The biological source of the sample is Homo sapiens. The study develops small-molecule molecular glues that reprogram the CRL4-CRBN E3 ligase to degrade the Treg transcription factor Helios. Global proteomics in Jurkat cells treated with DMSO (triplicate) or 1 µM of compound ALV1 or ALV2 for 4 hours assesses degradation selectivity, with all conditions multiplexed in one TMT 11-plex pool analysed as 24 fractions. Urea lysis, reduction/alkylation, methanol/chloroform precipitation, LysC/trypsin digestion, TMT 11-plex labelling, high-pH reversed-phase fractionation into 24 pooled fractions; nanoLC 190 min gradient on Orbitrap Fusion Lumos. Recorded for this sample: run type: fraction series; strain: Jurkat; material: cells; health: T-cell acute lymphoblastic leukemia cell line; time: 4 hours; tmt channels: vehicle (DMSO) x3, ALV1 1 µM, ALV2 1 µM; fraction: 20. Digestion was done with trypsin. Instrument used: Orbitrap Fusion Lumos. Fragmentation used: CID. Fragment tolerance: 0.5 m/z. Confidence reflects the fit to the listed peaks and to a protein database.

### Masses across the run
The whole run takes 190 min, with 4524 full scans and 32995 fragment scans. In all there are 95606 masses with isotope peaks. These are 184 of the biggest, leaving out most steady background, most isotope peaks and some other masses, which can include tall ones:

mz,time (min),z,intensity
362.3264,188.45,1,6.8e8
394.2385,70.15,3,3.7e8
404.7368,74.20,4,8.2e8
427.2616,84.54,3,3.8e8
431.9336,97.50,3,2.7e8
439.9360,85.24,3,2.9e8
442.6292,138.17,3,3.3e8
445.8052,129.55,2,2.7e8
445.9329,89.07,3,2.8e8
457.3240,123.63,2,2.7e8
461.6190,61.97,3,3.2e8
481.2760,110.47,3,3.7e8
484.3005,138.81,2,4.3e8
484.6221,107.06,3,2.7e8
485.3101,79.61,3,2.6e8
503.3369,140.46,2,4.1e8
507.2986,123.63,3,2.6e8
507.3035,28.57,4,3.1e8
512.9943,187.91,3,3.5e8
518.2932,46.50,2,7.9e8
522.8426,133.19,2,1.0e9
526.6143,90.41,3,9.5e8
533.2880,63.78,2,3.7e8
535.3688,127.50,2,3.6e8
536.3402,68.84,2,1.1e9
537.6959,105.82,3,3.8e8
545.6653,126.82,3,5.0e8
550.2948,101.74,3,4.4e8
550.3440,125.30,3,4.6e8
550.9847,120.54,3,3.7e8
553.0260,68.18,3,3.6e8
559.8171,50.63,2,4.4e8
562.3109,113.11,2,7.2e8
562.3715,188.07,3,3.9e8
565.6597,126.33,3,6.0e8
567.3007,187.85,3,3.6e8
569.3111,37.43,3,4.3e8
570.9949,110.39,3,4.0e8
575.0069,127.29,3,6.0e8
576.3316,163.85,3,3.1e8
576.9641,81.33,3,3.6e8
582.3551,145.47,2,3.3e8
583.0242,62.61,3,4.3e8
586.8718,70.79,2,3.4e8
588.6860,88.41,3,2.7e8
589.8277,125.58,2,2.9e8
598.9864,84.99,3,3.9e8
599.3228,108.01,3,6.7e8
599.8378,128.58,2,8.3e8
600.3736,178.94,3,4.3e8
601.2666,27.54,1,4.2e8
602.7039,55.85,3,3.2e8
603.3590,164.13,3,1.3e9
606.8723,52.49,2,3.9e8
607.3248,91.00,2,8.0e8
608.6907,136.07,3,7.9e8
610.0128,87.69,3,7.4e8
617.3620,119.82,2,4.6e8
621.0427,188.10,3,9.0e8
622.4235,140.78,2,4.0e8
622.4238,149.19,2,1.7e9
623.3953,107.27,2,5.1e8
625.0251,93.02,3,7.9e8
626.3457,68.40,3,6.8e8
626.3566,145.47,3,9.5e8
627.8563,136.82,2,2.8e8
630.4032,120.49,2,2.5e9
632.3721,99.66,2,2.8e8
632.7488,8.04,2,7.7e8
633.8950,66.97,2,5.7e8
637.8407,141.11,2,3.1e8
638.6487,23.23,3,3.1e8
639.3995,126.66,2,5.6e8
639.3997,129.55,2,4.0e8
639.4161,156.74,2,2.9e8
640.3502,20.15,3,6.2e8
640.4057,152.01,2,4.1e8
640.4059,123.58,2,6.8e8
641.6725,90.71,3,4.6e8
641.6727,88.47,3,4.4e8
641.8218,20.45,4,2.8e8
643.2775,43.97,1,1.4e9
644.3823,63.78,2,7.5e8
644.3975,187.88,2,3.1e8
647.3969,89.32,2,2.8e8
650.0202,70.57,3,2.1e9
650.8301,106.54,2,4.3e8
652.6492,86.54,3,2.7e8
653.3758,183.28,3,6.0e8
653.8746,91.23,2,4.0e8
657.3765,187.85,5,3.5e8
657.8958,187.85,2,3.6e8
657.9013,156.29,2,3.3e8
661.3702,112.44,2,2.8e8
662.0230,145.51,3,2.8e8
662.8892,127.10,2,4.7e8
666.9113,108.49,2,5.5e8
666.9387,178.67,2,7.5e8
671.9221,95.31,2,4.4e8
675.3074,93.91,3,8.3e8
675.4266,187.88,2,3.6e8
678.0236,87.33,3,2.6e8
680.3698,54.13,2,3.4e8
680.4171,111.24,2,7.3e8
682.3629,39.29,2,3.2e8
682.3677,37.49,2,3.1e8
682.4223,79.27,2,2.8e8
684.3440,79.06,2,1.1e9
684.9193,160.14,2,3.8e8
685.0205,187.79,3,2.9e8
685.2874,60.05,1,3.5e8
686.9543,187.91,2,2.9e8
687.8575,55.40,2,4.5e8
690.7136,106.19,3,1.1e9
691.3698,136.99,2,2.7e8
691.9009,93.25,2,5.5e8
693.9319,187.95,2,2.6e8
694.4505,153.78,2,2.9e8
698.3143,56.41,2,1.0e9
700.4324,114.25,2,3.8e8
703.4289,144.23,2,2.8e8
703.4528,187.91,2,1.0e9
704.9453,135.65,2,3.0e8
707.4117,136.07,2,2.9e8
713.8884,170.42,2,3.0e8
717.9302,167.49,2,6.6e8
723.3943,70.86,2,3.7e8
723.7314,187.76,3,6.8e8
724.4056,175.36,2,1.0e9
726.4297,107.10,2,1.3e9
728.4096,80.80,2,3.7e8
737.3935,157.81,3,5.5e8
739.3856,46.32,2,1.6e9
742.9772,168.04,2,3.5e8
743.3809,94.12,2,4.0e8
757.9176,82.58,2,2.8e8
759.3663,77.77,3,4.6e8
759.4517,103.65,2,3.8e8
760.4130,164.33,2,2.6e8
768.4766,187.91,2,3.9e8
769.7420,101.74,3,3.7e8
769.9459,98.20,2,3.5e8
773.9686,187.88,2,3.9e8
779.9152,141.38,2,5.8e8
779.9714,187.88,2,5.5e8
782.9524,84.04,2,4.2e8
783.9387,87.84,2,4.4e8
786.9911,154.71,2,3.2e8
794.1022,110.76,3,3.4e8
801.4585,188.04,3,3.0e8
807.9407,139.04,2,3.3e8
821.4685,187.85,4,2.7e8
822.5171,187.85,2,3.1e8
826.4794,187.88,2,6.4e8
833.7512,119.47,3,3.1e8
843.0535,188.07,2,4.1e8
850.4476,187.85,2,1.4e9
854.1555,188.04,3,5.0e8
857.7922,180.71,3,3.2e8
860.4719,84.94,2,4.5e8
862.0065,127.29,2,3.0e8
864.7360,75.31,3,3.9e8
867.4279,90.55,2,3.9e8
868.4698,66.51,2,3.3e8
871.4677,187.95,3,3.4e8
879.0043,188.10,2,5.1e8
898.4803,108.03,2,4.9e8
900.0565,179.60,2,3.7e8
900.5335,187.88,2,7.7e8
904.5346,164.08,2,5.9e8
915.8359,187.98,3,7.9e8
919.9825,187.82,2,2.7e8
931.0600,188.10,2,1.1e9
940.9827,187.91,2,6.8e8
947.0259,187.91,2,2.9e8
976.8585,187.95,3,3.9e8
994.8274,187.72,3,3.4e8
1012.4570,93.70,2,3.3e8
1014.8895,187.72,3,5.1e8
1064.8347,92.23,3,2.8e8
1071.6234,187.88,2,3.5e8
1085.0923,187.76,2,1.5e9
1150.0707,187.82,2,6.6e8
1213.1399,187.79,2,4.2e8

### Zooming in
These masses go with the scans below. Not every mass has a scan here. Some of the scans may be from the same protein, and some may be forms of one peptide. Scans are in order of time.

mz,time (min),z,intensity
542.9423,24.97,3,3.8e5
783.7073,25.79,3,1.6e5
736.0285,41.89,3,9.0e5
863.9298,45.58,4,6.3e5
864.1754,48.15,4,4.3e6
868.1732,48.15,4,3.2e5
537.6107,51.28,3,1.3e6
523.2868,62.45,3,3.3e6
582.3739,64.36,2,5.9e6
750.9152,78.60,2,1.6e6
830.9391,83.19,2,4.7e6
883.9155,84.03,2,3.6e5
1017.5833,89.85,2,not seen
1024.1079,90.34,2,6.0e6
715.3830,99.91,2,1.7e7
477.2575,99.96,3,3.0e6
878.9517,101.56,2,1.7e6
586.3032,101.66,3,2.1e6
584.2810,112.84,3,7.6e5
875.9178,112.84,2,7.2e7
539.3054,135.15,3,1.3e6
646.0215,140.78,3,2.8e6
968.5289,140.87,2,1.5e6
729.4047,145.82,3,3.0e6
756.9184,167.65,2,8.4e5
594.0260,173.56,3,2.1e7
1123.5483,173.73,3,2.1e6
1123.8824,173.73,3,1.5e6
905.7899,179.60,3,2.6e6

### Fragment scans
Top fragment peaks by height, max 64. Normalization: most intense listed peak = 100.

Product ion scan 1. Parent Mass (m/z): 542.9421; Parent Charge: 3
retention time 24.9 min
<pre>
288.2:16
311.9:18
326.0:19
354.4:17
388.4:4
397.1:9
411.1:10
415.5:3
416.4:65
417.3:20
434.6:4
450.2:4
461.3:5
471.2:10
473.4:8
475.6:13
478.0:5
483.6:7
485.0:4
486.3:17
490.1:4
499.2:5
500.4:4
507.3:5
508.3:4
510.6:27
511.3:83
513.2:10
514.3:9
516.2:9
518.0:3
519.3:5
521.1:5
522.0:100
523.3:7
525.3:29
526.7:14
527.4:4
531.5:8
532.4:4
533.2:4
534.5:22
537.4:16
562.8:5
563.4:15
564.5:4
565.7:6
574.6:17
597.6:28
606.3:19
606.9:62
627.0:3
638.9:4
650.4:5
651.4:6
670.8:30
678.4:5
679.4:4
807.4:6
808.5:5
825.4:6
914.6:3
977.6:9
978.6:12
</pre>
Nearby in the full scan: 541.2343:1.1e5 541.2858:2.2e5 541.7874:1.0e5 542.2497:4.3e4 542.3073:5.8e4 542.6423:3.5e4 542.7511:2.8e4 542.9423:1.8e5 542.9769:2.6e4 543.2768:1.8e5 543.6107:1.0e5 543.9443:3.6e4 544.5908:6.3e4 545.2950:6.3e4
Top hit: [+229.1629]-GEPHGLENM[+15.9949]ELR, very strong
Peaks accounted for: 288.2 (y2); 326.0 (b4^2+); 354.4 (b5^2+); 411.1 (b6^2+); 416.4 (b2); 475.6 (b7^2+); 513.2 (b3); 537.4 (prec-H2O^3+); 606.3 (y10^2+ or b9^2+); 650.4 (b4); 670.8 (y11^2+ or b10^2+); 678.4 (y5); 807.4 (y6); 977.6 (y8)

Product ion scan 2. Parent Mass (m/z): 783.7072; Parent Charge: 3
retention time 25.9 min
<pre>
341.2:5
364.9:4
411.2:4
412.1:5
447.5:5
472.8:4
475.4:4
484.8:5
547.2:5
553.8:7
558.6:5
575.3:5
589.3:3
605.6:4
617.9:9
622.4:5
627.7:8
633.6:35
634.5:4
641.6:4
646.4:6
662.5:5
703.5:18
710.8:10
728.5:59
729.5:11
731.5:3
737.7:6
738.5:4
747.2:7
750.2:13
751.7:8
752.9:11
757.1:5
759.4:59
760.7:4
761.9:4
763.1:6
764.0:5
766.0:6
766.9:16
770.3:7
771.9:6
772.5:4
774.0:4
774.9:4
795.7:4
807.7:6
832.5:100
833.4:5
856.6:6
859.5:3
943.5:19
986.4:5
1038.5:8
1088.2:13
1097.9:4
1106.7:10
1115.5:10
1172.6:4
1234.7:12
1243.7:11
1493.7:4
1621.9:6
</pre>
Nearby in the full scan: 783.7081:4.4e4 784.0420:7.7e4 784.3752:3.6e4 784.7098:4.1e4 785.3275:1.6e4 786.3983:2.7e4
Top hit: [+229.1629]-SSAGGGGEPGEGAYSQPGYHVR, very strong
Peaks accounted for: 364.9 (y6^2+); 447.5 (a3); 475.4 (b3); 558.6 (b11^2+); 617.9 (y11^2+); 622.4 (b13^2+); 646.4 (b6); 703.5 (b7); 710.8 (y13^2+); 728.5 (y6); 729.5 (y6 M+1); 759.4 (y14^2+); 832.5 (b8); 833.4 (b8 M+1); 856.6 (y7); 943.5 (y8); 986.4 (b10); 1038.5 (b20^2+); 1088.2 (b21^2+); 1106.7 (y9); 1115.5 (b11); 1172.6 (b12); 1234.7 (y11); 1243.7 (b13); 1493.7 (b15); 1621.9 (b16)

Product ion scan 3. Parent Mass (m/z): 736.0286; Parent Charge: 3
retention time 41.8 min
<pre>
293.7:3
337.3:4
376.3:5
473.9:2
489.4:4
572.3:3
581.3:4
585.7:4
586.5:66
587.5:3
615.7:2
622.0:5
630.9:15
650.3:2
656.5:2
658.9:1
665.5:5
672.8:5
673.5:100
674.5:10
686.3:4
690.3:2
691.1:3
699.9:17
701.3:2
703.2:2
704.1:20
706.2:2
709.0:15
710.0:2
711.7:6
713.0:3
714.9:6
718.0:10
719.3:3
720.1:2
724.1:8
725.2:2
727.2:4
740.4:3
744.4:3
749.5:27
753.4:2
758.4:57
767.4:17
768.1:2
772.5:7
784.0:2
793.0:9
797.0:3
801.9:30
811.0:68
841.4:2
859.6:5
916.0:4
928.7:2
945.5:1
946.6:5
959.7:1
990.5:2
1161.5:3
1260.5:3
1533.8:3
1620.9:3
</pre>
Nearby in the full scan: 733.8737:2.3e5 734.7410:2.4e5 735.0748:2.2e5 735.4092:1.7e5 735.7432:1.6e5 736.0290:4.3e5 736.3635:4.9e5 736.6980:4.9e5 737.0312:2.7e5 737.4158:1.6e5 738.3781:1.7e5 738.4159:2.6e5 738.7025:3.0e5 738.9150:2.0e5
Top hit: NHSDSSTSESEVSSVSPLK[+229.1629], very strong
Peaks accounted for: 293.7 (y3^2+); 337.3 (y4^2+); 376.3 (y1); 489.4 (y2); 572.3 (b11-H2O^2+); 581.3 (b11^2+); 586.5 (y3); 587.5 (y3 M+1); 630.9 (b12^2+); 656.5 (y4-NH3); 665.5 (b13-H2O^2+); 673.5 (y4); 709.0 (b14-H2O^2+); 718.0 (b14^2+); 758.4 (b15-H2O^2+); 767.4 (b15^2+); 772.5 (y5); 801.9 (b16-H2O^2+); 811.0 (b16^2+); 859.6 (y6); 916.0 (b18^2+); 946.6 (y7); 1161.5 (b11); 1260.5 (b12); 1533.8 (b15)

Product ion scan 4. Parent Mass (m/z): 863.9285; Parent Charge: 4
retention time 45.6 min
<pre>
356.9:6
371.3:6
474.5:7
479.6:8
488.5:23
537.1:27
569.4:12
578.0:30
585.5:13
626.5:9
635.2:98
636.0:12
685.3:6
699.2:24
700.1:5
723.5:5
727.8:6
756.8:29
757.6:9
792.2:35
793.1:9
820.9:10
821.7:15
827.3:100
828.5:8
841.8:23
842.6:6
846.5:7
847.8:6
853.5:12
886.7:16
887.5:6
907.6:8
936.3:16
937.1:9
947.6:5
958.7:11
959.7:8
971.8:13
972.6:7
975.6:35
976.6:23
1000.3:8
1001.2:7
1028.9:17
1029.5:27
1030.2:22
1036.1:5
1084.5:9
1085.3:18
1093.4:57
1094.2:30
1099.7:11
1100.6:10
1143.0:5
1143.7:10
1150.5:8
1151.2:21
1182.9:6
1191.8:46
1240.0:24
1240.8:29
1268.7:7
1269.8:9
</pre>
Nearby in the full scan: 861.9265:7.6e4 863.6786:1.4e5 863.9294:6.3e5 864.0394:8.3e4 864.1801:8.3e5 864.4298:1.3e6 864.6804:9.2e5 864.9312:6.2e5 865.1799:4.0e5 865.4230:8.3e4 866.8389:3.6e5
Top hit: [+229.1629]-RPQYSNPPVQGEVMEGADNQGAGEQGRPVR, very strong
Peaks accounted for: 356.9 (y6^2+); 371.3 (y3); 488.5 (b6^2+); 537.1 (b7^2+); 578.0 (y11^2+); 585.5 (b8^2+ or y17-H2O^3+); 635.2 (b9^2+ or y12^2+); 699.2 (b10^2+); 792.2 (b12^2+); 820.9 (y16^2+); 841.8 (b13^2+ or y7); 886.7 (y17^2+); 936.3 (y18^2+); 971.8 (b15^2+); 975.6 (b6); 976.6 (b6 M+1); 1028.9 (y20^2+); 1093.4 (y21^2+ or b18^2+); 1150.5 (b19^2+); 1240.0 (y24^2+)

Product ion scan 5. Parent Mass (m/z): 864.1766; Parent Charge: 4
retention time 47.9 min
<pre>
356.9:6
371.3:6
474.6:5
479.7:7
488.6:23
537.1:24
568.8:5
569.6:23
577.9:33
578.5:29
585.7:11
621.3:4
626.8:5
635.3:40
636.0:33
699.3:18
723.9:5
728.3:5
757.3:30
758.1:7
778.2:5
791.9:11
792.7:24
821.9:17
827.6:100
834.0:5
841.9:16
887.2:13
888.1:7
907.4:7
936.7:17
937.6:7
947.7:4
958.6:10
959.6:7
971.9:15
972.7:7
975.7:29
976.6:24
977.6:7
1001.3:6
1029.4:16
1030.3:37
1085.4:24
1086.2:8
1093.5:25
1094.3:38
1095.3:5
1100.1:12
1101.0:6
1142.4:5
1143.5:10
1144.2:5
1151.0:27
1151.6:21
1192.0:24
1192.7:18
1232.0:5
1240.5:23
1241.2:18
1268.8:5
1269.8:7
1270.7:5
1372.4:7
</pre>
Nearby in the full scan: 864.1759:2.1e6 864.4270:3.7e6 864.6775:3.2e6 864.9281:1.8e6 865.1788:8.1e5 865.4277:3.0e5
Compared with scan 4, this peptide measures about 0.99 Da heavier. Recurring here: scan 4's b15^2+, b19^2+, y3, y6^2+, y11^2+, y18^2+, y20^2+ and y24^2+.
Top hit: [+229.1629]-RPQYSNPPVQGEVMEGADN[+0.9840]QGAGEQGRPVR, moderate / [+229.1629]-RPQYSNPPVQGEVMEGADNQGAGEQ[+0.9840]GRPVR, very weak / [+229.1629]-RPQYSNPPVQGEVMEGADNQ[+0.9840]GAGEQGRPVR, very weak
Same sequence; the site is what is uncertain.
Peaks accounted for under the best match: 356.9 (y6^2+); 371.3 (y3); 488.6 (b6^2+); 537.1 (b7^2+); 577.9 (y11^2+); 585.7 (b8^2+ or y17-H2O^3+); 635.3 (y12^2+ or b9^2+); 699.3 (b10^2+); 728.3 (y14^2+); 757.3 (y15^2+ or b4-NH3); 791.9 (b12^2+); 821.9 (y16^2+); 841.9 (b13^2+); 887.2 (y17^2+); 936.7 (y18^2+); 958.6 (b6-NH3); 959.6 (b6-NH3 M+1); 971.9 (b15^2+); 975.7 (b6); 1001.3 (y19^2+); 1029.4 (y20^2+); 1093.5 (y21^2+ or b18^2+); 1143.5 (y22^2+); 1151.0 (b19^2+); 1151.6 (b8-H2O); 1192.0 (y23^2+); 1240.5 (y24^2+); 1268.8 (b9)

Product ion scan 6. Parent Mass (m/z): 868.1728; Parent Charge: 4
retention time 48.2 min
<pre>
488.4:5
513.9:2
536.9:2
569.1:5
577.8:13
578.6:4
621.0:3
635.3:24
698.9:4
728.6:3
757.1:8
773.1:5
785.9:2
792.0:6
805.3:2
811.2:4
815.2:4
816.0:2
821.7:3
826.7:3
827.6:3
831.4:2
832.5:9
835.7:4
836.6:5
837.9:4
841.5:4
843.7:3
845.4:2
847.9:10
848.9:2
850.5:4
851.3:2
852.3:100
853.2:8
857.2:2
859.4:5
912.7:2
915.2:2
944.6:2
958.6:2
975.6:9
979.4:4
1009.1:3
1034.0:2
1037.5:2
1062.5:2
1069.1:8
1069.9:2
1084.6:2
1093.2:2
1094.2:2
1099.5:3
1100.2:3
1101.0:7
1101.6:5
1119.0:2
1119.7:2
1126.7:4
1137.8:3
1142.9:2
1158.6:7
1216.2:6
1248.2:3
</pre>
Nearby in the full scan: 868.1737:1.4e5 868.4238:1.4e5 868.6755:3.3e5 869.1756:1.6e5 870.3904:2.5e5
Compared with scan 4, the neutral mass is about 16.98 Da heavier. Shared peaks include scan 4's b6 and y11^2+. Moved by the same mass, divided by the ion's charge: scan 4's b19^2+ to 1158.6, y20^2+ to 1037.5, y24^2+ to 1248.2.
Top hit: [+229.1629]-RPQYSNPPVQGEVM[+15.9949]EGADN[+0.9840]QGAGEQGRPVR, strong
Peaks accounted for: 577.8 (y11^2+); 635.3 (y12^2+ or b9^2+); 832.5 (y24^3+ or b13-H2O^2+); 975.6 (b6); 1009.1 (y19^2+); 1037.5 (y20^2+); 1158.6 (b19^2+); 1248.2 (y24^2+)

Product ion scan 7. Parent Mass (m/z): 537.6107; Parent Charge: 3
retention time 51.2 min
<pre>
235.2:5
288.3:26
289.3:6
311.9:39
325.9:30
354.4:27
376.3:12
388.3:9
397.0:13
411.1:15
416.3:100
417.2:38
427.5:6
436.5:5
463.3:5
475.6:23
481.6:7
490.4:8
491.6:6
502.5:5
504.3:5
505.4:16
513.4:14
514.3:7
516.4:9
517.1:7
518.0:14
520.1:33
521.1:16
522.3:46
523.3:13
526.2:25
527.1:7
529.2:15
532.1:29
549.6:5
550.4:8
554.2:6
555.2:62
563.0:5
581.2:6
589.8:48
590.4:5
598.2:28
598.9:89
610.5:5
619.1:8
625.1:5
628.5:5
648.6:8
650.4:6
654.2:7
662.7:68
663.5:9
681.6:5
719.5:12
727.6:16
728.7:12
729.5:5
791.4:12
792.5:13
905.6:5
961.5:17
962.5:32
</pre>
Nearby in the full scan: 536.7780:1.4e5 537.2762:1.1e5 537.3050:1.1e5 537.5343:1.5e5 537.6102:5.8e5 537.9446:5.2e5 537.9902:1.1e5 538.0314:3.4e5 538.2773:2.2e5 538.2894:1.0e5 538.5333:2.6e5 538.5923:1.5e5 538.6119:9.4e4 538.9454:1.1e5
Compared with scan 1, the neutral mass is about 15.99 Da lighter. Recurring here: that scan's b2, b3, b4, b4^2+, b5^2+, b6^2+, b7^2+ and y2. Shifted by that mass: scan 1's y6 to 791.4, y8 to 961.5.
Top hit: [+229.1629]-GEPHGLENMELR, very strong
Peaks accounted for: 288.3 (y2); 325.9 (b4^2+); 354.4 (b5^2+); 388.3 (a2); 411.1 (b6^2+); 416.3 (b2); 475.6 (b7^2+); 513.4 (b3); 514.3 (b3 M+1); 598.2 (y10^2+ or b9^2+); 650.4 (b4); 662.7 (y11^2+ or b10^2+); 791.4 (y6); 961.5 (y8)

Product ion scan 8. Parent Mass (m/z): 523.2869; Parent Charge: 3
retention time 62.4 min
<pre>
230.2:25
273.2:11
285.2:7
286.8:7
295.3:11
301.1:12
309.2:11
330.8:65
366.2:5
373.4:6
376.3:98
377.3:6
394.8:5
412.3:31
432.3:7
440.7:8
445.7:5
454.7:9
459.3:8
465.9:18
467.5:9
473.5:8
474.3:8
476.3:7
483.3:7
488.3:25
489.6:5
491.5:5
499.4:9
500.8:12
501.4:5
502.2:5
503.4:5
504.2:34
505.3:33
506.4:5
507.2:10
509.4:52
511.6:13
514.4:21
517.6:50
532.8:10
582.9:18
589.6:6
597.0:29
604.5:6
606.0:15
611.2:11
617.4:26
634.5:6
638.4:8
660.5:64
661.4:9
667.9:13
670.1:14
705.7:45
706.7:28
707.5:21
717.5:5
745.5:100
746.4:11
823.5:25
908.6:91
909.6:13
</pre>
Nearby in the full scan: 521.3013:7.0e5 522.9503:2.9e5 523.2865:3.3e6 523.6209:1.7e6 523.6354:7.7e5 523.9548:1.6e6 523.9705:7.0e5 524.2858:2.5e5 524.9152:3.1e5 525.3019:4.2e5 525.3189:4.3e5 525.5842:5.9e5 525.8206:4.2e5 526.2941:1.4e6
Top hit: [+229.1629]-C[+57.0215]NLQYHFK[+229.1629], very strong
Peaks accounted for: 330.8 (y3^2+); 373.4 (b4^2+); 376.3 (y1); 377.3 (y1 M+1); 412.3 (y4^2+); 454.7 (b5^2+); 504.2 (b2); 514.4 (b6-H2O^2+); 517.6 (prec-H2O^3+); 532.8 (y6^2+); 597.0 (b7^2+); 617.4 (b3); 660.5 (y3); 661.4 (y3 M+1); 745.5 (b4); 746.4 (b4 M+1); 823.5 (y4); 908.6 (b5); 909.6 (b5 M+1)

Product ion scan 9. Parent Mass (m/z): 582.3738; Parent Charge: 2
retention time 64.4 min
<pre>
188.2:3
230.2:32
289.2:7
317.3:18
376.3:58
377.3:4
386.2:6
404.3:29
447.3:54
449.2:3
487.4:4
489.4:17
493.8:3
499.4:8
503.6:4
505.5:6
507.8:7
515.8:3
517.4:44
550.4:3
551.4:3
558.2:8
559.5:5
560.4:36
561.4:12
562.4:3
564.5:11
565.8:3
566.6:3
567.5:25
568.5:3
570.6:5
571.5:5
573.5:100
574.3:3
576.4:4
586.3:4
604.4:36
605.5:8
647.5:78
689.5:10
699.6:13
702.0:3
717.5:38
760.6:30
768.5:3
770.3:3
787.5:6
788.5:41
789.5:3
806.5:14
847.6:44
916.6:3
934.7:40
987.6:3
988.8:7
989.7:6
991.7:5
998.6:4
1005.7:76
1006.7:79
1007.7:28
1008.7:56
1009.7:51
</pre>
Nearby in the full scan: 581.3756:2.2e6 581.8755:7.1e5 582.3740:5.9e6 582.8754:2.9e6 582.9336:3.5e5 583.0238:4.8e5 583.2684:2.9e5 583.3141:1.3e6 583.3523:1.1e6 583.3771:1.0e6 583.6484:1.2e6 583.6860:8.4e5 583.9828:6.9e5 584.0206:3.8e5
Top hit: [+229.1629]-SSLSLAK[+229.1629], very strong
Peaks accounted for: 289.2 (a1); 317.3 (b1); 376.3 (y1 or a2); 386.2 (b2-H2O); 404.3 (b2); 447.3 (y2); 489.4 (a3); 499.4 (b3-H2O); 517.4 (b3); 560.4 (y3); 561.4 (y3 M+1); 573.5 (prec-H2O^2+); 586.3 (b4-H2O); 604.4 (b4); 605.5 (b4 M+1); 647.5 (y4); 689.5 (a5); 699.6 (b5-H2O); 717.5 (b5); 760.6 (y5); 788.5 (b6); 789.5 (b6 M+1); 847.6 (y6)

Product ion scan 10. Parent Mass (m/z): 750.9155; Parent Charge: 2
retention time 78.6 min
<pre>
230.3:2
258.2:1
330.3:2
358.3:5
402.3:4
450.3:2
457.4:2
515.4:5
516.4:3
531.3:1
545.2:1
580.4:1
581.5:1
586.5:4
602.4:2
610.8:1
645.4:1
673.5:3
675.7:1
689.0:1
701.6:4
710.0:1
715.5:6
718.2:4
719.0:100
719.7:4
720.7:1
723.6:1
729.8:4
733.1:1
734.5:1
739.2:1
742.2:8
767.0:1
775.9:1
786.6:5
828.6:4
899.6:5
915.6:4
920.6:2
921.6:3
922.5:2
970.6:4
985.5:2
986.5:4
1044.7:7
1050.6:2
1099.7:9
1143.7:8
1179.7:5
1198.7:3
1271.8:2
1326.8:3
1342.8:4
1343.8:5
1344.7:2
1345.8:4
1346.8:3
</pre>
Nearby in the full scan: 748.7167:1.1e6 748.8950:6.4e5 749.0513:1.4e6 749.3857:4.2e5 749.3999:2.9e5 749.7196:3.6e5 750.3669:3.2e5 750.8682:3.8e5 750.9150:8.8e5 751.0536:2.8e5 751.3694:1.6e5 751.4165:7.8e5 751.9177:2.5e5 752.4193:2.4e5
Top hit: [+229.1629]-QVEELAAEVQR, very strong
Peaks accounted for: 358.3 (b1); 402.3 (y3); 457.4 (b2); 531.3 (y4); 586.5 (b3); 673.5 (y6); 715.5 (b4); 742.2 (prec-H2O^2+); 786.6 (y7); 828.6 (b5); 899.6 (b6); 915.6 (y8); 970.6 (b7); 1044.7 (y9); 1099.7 (b8); 1143.7 (y10); 1198.7 (b9); 1326.8 (b10)

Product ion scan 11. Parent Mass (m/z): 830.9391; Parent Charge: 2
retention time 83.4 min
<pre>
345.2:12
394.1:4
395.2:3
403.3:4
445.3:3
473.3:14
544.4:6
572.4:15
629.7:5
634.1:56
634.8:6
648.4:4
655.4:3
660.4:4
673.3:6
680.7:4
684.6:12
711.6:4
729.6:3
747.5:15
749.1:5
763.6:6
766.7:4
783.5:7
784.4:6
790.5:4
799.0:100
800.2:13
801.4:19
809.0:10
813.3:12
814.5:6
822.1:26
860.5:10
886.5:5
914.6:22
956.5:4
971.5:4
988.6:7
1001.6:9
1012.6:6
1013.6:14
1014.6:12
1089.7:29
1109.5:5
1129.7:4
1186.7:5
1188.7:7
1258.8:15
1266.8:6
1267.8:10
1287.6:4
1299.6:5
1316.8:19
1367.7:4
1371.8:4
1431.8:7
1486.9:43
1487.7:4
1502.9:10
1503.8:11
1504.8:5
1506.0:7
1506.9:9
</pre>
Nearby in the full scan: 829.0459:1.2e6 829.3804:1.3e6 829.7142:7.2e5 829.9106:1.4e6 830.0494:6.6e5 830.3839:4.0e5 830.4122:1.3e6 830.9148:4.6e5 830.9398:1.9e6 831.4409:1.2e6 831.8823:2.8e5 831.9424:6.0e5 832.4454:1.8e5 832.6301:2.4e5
Top hit: [+229.1629]-DQVTQLSQELDR, very strong
Peaks accounted for: 345.2 (b1); 403.3 (y3); 445.3 (a2); 473.3 (b2); 544.4 (a3); 572.4 (b3); 655.4 (b4-H2O); 660.4 (y5); 673.3 (b4); 729.6 (y6-H2O); 747.5 (y6); 783.5 (b5-H2O); 801.4 (b5); 822.1 (prec-H2O^2+); 860.5 (y7); 914.6 (b6); 971.5 (y8-NH3); 988.6 (y8); 1001.6 (b7); 1089.7 (y9); 1129.7 (b8); 1188.7 (y10); 1258.8 (b9); 1316.8 (y11); 1371.8 (b10); 1486.9 (b11); 1487.7 (b11 M+1)

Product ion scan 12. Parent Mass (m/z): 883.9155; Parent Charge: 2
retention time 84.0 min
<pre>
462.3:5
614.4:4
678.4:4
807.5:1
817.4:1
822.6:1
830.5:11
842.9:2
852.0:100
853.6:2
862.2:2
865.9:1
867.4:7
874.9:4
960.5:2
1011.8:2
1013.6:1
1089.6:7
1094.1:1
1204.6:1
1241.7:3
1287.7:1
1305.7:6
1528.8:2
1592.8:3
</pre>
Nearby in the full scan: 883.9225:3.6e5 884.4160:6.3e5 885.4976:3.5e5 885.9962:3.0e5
Top hit: [+229.1629]-WM[+15.9949]DEAQALDTADR, strong
Peaks accounted for: 462.3 (y4); 678.4 (b3); 807.5 (b4); 874.9 (prec-H2O^2+); 1089.6 (y10); 1204.6 (y11); 1287.7 (b9-H2O); 1305.7 (b9); 1592.8 (b12)

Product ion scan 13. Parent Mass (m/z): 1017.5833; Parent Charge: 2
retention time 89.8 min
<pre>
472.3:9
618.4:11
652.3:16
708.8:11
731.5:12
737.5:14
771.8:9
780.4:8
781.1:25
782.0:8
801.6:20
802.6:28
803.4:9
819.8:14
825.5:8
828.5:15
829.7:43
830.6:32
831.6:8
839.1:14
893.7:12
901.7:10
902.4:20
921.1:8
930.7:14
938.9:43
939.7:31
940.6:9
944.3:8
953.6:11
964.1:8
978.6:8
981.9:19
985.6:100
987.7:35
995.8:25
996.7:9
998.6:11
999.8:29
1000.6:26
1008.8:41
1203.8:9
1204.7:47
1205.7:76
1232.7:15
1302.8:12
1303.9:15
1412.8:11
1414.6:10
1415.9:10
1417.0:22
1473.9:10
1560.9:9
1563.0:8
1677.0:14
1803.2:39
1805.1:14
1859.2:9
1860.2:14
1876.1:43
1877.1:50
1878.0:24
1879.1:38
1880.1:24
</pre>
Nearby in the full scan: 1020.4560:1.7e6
Top hit: [+229.1629]-QNK[+229.1629]PTGFALGSIEGR isolated at M+1, very strong
Peaks accounted for: 472.3 (b2); 618.4 (y6); 652.3 (b8^2+); 708.8 (b9^2+); 731.5 (y7); 801.6 (a3); 802.6 (y8); 803.4 (y8 M+1); 829.7 (b3); 901.7 (b13^2+); 921.1 (b14-H2O^2+); 999.8 (a5); 1203.8 (a7); 1204.7 (y12); 1302.8 (b8); 1415.9 (b9); 1859.2 (b14)

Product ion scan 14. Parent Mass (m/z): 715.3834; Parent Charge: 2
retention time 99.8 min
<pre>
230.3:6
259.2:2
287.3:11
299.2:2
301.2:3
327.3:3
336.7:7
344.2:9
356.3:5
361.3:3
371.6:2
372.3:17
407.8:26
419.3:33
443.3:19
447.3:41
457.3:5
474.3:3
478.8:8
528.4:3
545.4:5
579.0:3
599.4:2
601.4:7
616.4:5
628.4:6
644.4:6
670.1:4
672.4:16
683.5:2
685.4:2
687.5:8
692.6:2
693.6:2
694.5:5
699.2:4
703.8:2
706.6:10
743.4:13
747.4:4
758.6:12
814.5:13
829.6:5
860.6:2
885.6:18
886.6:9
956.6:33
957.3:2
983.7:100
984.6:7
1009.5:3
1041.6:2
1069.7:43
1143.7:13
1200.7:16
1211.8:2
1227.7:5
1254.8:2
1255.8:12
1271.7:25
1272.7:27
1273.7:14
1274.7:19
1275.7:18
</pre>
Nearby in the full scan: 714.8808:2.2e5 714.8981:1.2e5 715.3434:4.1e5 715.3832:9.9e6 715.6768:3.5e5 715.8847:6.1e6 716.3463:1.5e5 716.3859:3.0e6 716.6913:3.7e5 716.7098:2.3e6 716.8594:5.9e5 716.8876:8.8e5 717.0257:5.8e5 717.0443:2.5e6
Top hit: [+229.1629]-GC[+57.0215]PGAAAAALWR, very strong
Peaks accounted for: 259.2 (a1); 287.3 (b1); 344.2 (y2-NH3 or y6^2+); 361.3 (y2); 419.3 (a2); 447.3 (b2); 457.3 (y3-NH3); 474.3 (y3); 528.4 (y4-NH3); 545.4 (y4); 599.4 (y5-NH3); 601.4 (b4); 616.4 (y5); 644.4 (a5); 672.4 (b5); 687.5 (y6); 706.6 (prec-H2O^2+); 743.4 (b6); 758.6 (y7); 814.5 (b7); 829.6 (y8); 885.6 (b8); 886.6 (y9); 956.6 (b9); 983.7 (y10); 984.6 (y10 M+1); 1041.6 (a10); 1069.7 (b10); 1143.7 (y11); 1227.7 (a11); 1255.8 (b11)

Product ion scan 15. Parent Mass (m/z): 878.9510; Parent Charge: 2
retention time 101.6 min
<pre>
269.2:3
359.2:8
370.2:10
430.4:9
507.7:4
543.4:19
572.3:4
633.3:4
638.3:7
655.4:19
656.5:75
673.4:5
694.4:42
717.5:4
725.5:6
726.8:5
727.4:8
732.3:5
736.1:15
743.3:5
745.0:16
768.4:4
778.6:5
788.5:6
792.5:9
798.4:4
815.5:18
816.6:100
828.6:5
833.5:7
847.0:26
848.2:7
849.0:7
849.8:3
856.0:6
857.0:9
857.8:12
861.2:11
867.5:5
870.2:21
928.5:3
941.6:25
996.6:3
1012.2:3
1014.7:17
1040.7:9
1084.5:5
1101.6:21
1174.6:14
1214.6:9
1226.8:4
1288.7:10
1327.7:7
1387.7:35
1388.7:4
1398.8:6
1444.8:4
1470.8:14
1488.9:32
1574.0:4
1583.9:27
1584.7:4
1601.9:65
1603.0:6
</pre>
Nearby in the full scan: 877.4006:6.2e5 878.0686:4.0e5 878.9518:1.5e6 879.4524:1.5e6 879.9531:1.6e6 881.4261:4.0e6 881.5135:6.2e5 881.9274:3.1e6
Top hit: [+229.1629]-EALIC[+57.0215]PTC[+57.0215]NVTIH, very strong
Peaks accounted for: 269.2 (y2); 359.2 (b1); 370.2 (y3); 430.4 (b2); 543.4 (b3); 655.4 (y11-H2O^2+); 656.5 (b4); 725.5 (y6-H2O); 743.3 (y6); 788.5 (a5); 798.4 (b5-H2O); 816.6 (b5); 870.2 (prec-H2O^2+); 941.6 (y8); 996.6 (b7-H2O); 1014.7 (b7); 1084.5 (y9-NH3); 1101.6 (y9); 1174.6 (b8); 1214.6 (y10); 1288.7 (b9); 1327.7 (y11); 1387.7 (b10); 1388.7 (b10 M+1); 1398.8 (y12); 1470.8 (b11-H2O); 1488.9 (b11); 1574.0 (a12); 1583.9 (b12-H2O); 1584.7 (b12-H2O M+1); 1601.9 (b12); 1603.0 (b12 M+1)

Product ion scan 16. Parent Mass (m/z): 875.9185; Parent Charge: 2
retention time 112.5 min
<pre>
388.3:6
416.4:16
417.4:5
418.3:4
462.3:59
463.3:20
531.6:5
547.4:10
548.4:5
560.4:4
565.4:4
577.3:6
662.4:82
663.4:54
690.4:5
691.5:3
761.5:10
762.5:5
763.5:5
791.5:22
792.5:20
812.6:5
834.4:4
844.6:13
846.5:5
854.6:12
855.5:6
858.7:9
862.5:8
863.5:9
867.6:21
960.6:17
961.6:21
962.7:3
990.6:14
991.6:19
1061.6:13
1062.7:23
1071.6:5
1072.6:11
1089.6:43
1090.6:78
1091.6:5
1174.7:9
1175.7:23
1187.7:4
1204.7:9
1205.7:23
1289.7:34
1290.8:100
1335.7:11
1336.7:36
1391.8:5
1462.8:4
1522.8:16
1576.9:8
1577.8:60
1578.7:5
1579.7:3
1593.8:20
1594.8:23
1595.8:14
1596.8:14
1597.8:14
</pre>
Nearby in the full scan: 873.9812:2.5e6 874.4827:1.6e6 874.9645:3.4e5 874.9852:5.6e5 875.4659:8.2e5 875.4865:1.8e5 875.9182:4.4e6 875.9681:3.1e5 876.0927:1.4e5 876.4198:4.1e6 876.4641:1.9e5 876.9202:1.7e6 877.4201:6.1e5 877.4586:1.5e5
Relative to scan 12, this peptide measures about 15.99 Da lighter. Shared peaks include that scan's y4, y10 and y11. Moved by the same mass: that scan's b3 to 662.4, b4 to 791.5, b9 to 1289.7, b12 to 1576.9.
Top hit: [+229.1629]-WMDEAQALDTADR, very strong
Peaks accounted for: 388.3 (a1); 416.4 (b1); 417.4 (b1 M+1); 462.3 (y4); 463.3 (y4 M+1); 547.4 (b2); 548.4 (b2 M+1); 560.4 (y5-NH3); 577.3 (y5); 662.4 (b3); 690.4 (y6); 761.5 (y7); 762.5 (y7 M+1); 791.5 (b4); 834.4 (a5); 844.6 (b5-H2O); 862.5 (b5); 960.6 (y9); 990.6 (b6); 1061.6 (b7); 1071.6 (y10-H2O); 1072.6 (y10-NH3); 1089.6 (y10); 1174.7 (b8); 1187.7 (y11-NH3); 1204.7 (y11); 1289.7 (b9); 1335.7 (y12); 1576.9 (b12)

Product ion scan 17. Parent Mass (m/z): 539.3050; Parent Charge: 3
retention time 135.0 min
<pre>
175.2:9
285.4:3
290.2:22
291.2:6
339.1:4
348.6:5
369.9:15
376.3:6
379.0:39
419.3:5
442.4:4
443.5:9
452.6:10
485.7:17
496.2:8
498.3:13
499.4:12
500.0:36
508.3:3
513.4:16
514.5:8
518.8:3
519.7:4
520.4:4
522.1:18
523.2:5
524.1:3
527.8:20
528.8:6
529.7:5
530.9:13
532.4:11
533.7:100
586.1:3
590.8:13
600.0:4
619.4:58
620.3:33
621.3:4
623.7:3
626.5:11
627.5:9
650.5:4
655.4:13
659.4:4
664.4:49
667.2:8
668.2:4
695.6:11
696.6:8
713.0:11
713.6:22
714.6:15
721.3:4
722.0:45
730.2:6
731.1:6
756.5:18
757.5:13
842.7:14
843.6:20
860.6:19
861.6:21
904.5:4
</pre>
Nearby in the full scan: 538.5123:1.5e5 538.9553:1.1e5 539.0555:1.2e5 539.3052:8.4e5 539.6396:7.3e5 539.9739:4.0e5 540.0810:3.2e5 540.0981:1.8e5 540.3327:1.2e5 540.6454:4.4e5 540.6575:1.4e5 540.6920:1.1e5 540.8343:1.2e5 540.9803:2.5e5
Top hit: [+229.1629]-LVALSFHSLEDR, very strong
Peaks accounted for: 175.2 (y1); 290.2 (y2); 369.9 (y6-H2O^2+); 379.0 (y6^2+); 419.3 (y3); 442.4 (b2); 443.5 (y7-H2O^2+); 452.6 (y7^2+); 496.2 (y8^2+); 513.4 (b3); 532.4 (y4); 533.7 (prec-H2O^3+); 619.4 (y5); 626.5 (b4); 695.6 (b5-H2O); 713.6 (b5); 756.5 (y6); 860.6 (b6)

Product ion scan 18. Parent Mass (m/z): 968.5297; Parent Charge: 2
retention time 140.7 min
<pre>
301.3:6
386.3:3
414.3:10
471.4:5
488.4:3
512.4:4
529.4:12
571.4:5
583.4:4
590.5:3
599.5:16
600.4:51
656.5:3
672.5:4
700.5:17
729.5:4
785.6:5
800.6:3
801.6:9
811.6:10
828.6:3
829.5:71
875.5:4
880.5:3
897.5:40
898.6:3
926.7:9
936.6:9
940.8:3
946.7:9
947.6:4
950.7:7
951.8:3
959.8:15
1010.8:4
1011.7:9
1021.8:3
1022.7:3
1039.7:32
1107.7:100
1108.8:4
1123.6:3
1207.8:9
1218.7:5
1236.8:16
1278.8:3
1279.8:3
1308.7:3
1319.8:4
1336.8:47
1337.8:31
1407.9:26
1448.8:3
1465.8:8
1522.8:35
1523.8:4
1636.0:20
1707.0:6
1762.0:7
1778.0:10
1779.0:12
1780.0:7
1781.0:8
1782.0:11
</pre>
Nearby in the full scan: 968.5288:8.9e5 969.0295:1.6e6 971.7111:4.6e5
Top hit: [+229.1629]-ALGQTEPLPAEAPWAR, very strong
Peaks accounted for: 301.3 (b1); 386.3 (a2); 414.3 (b2 or y3-H2O); 471.4 (b3); 512.4 (y4-NH3); 529.4 (y4); 571.4 (a4); 583.4 (y5-NH3); 599.5 (b4); 600.4 (y5); 672.5 (a5); 700.5 (b5); 729.5 (y6); 800.6 (y7); 801.6 (a6); 811.6 (b6-H2O); 829.5 (b6); 880.5 (y8-NH3); 897.5 (y8); 926.7 (b7); 959.8 (prec-H2O^2+); 1010.8 (y9); 1011.7 (a8); 1039.7 (b8); 1107.7 (y10); 1207.8 (b10); 1218.7 (y11-H2O); 1236.8 (y11); 1308.7 (a11); 1336.8 (b11); 1337.8 (y12); 1407.9 (b12); 1448.8 (y13-NH3); 1465.8 (y13); 1522.8 (y14); 1523.8 (y14 M+1); 1636.0 (y15); 1762.0 (b15)

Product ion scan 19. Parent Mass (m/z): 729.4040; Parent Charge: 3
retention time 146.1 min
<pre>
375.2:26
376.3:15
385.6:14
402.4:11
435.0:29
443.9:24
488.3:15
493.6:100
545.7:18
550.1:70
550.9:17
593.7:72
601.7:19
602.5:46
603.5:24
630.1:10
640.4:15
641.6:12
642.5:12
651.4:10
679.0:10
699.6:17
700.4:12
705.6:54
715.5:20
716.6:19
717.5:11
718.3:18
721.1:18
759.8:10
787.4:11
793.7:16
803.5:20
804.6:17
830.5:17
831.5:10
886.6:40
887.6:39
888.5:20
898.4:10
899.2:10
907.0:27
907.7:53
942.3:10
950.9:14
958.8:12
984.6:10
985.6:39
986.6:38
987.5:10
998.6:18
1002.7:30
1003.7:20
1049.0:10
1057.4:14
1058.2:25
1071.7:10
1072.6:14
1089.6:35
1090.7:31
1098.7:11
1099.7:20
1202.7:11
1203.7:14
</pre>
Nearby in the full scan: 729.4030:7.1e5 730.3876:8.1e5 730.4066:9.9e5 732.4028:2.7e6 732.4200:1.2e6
Top hit: [+229.1629]-GVAENSVVISNGDINLSLR, very strong
Peaks accounted for: 375.2 (y3); 488.3 (y4); 493.6 (b8^2+); 550.1 (b9^2+); 593.7 (b10^2+); 601.7 (y11^2+); 602.5 (y5); 679.0 (b12^2+); 715.5 (y6); 787.4 (b6); 830.5 (y7); 831.5 (y7 M+1); 886.6 (b7); 887.6 (y8); 888.5 (y8 M+1); 950.9 (y18^2+); 984.6 (y9-NH3); 985.6 (b8); 1098.7 (b9)

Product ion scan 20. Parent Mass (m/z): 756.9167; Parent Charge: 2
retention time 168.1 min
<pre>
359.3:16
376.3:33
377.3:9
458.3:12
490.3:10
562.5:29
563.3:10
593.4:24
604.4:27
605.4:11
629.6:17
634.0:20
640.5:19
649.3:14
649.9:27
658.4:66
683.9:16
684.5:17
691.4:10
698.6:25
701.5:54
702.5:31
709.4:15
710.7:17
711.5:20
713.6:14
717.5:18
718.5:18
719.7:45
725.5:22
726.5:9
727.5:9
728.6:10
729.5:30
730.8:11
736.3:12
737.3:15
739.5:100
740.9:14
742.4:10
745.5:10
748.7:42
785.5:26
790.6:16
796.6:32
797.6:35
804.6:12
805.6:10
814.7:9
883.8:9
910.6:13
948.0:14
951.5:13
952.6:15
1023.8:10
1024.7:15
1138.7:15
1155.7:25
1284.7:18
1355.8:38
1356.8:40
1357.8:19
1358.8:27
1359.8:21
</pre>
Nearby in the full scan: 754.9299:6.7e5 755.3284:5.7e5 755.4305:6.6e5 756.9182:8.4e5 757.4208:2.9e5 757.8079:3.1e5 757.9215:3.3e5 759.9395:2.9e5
Top hit: [+229.1629]-EMNISFWK[+229.1629], strong
Peaks accounted for: 359.3 (b1); 376.3 (y1); 377.3 (y1 M+1); 490.3 (b2); 562.5 (y2); 563.3 (y2 M+1); 604.4 (b3); 605.4 (b3 M+1); 709.4 (y3); 717.5 (b4); 796.6 (y4); 804.6 (b5); 951.5 (b6); 1023.8 (y6)

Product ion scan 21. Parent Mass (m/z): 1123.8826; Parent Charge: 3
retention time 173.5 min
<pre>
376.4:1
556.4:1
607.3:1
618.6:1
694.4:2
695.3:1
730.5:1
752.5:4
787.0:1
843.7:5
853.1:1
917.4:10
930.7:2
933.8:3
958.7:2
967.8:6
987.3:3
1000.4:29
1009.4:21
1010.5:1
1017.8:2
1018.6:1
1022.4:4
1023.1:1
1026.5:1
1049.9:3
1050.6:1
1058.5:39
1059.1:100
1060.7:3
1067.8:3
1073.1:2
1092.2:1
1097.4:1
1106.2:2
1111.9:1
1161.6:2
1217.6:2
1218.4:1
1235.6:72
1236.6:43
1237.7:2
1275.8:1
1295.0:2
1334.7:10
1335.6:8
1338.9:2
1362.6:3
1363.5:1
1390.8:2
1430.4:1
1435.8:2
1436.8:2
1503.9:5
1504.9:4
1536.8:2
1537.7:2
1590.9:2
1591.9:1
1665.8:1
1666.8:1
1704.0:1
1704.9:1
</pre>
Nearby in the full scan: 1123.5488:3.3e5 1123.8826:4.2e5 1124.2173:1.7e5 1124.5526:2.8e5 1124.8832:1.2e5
Top hit: [+229.1629]-VNISSSLESEDISLETTVPTDDISSSEER isolated at M+1, very strong
Peaks accounted for: 694.4 (y6); 695.3 (y6 M+1); 752.5 (b12^2+); 843.7 (b14-H2O^2+); 917.4 (b15^2+); 933.8 (y17^2+); 958.7 (b16-H2O^2+); 967.8 (b16^2+); 1009.4 (b17-H2O^2+); 1058.5 (b18-H2O^2+); 1067.8 (b18^2+); 1235.6 (y11); 1236.6 (y11 M+1); 1334.7 (y12); 1335.6 (y12 M+1); 1503.9 (b12); 1504.9 (b12 M+1); 1536.8 (y14); 1537.7 (y14 M+1); 1665.8 (y15); 1666.8 (y15 M+1)

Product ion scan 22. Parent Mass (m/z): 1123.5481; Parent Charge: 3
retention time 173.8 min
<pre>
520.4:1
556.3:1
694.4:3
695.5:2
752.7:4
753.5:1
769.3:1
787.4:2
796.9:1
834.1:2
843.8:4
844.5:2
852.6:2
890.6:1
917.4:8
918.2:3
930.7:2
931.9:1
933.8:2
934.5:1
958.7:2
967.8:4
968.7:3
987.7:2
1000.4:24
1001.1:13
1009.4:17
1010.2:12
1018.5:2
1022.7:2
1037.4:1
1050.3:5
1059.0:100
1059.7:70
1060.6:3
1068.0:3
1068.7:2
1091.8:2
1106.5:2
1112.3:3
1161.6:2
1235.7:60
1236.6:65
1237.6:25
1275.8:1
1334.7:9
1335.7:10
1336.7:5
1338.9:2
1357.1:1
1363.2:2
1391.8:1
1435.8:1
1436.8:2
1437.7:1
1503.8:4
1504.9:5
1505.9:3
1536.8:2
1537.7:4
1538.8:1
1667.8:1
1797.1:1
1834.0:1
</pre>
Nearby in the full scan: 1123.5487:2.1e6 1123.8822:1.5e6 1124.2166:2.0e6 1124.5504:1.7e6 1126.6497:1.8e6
Top hit: [+229.1629]-VNISSSLESEDISLETTVPTDDISSSEER, very strong
Peaks accounted for: 694.4 (y6); 695.5 (y6 M+1); 933.8 (y17^2+); 958.7 (b16-H2O^2+); 967.8 (b16^2+); 1009.4 (b17-H2O^2+); 1059.0 (b18-H2O^2+); 1059.7 (b8); 1060.6 (b8 M+1); 1112.3 (y20^2+); 1235.7 (y11); 1334.7 (y12); 1503.8 (b12)

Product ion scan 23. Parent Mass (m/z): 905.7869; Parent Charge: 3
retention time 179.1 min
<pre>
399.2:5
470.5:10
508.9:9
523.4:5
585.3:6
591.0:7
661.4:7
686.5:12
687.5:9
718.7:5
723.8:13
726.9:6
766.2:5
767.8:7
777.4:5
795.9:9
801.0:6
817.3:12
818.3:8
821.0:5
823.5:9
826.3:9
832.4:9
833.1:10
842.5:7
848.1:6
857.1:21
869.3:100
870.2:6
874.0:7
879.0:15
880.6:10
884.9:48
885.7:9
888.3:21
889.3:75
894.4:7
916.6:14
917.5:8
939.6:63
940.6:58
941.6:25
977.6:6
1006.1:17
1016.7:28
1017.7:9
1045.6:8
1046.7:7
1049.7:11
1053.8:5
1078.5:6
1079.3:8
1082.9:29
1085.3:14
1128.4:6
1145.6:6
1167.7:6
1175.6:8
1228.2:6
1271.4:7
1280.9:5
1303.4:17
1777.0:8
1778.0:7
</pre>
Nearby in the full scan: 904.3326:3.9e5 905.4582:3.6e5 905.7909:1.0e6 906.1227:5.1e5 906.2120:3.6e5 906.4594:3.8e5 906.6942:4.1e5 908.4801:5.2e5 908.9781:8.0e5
Top hit: [+229.1629]-ETIEDVEEM[+15.9949]LNN[+0.9840]LPGVTSVHSR, weak / [+229.1629]-ETIEDVEEM[+15.9949]LN[+0.9840]NLPGVTSVHSR, very weak
Same sequence; the site is what is uncertain.
Peaks accounted for under the best match: 399.2 (y3); 470.5 (y9^2+); 585.3 (y5); 686.5 (y6); 817.3 (b5); 818.3 (b5 M+1); 823.5 (b12-H2O^2+); 832.4 (b12^2+); 842.5 (y8); 889.3 (b13^2+); 916.6 (b6); 917.5 (b6 M+1); 939.6 (y9); 1045.6 (b7); 1167.7 (y11); 1271.4 (b21^2+); 1777.0 (b13); 1778.0 (b13 M+1)

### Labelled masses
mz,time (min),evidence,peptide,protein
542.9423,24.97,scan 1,[+229.1629]-GEPHGLENM[+15.9949]ELR,REST
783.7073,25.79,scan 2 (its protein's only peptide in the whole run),[+229.1629]-SSAGGGGEPGEGAYSQPGYHVR,ANKRD26 (rests on one peptide)
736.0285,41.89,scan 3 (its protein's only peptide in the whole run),NHSDSSTSESEVSSVSPLK[+229.1629],PPP4R2 (rests on one peptide)
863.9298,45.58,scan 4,[+229.1629]-RPQYSNPPVQGEVMEGADNQGAGEQGRPVR,YBX1
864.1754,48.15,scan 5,[+229.1629]-RPQYSNPPVQGEVMEGADN[+0.9840]QGAGEQGRPVR (site uncertain),YBX1
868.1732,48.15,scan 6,[+229.1629]-RPQYSNPPVQGEVM[+15.9949]EGADN[+0.9840]QGAGEQGRPVR,YBX1
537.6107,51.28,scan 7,[+229.1629]-GEPHGLENMELR,REST
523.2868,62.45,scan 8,[+229.1629]-C[+57.0215]NLQYHFK[+229.1629],REST
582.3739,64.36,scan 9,[+229.1629]-SSLSLAK[+229.1629],ARHGEF2
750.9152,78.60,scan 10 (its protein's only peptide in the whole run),[+229.1629]-QVEELAAEVQR,HEXIM2 (rests on one peptide)
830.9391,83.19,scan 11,[+229.1629]-DQVTQLSQELDR,PIBF1
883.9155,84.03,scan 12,[+229.1629]-WM[+15.9949]DEAQALDTADR,NAA15
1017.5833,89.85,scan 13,[+229.1629]-QNK[+229.1629]PTGFALGSIEGR isolated at M+1,RAE1
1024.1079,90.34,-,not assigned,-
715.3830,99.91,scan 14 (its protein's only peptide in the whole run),[+229.1629]-GC[+57.0215]PGAAAAALWR,SIRT1 (rests on one peptide)
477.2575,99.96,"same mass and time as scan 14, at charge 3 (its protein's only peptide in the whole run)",[+229.1629]-GC[+57.0215]PGAAAAALWR,SIRT1 (rests on one peptide)
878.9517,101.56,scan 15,[+229.1629]-EALIC[+57.0215]PTC[+57.0215]NVTIH,ARHGEF2
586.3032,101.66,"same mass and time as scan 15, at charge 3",[+229.1629]-EALIC[+57.0215]PTC[+57.0215]NVTIH,ARHGEF2
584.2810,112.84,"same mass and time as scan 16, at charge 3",[+229.1629]-WMDEAQALDTADR,NAA15
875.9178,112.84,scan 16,[+229.1629]-WMDEAQALDTADR,NAA15
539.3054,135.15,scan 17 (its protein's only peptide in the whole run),[+229.1629]-LVALSFHSLEDR,METTL15 (rests on one peptide)
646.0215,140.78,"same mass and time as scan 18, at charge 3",[+229.1629]-ALGQTEPLPAEAPWAR,ARHGEF2
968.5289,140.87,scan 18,[+229.1629]-ALGQTEPLPAEAPWAR,ARHGEF2
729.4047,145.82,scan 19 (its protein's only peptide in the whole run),[+229.1629]-GVAENSVVISNGDINLSLR,COIL (rests on one peptide)
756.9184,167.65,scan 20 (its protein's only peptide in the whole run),[+229.1629]-EMNISFWK[+229.1629],CKAP2L (rests on one peptide)
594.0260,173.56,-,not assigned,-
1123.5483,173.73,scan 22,[+229.1629]-VNISSSLESEDISLETTVPTDDISSSEER,PIBF1
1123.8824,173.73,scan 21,[+229.1629]-VNISSSLESEDISLETTVPTDDISSSEER isolated at M+1,PIBF1
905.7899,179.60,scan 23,[+229.1629]-ETIEDVEEM[+15.9949]LNN[+0.9840]LPGVTSVHSR (only a guess),"PSMD13, if the peptide is right"

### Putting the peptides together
- Scans 1, 7 and 8: 2 peptides of RE1-silencing transcription factor (REST, Q13127). These scans cover residues 101-112 and 402-409 of its 1097 residues.
- Scans 9, 15 and 18: 3 peptides of Rho guanine nucleotide exchange factor 2 (ARHGEF2, Q92974). These scans cover residues 64-76, 142-148 and 862-877 of its 986 residues.
- Scans 11, 21 and 22: 2 peptides of Progesterone-induced-blocking factor 1 (PIBF1, Q8WXW3). These scans cover residues 12-40 and 603-614 of its 757 residues.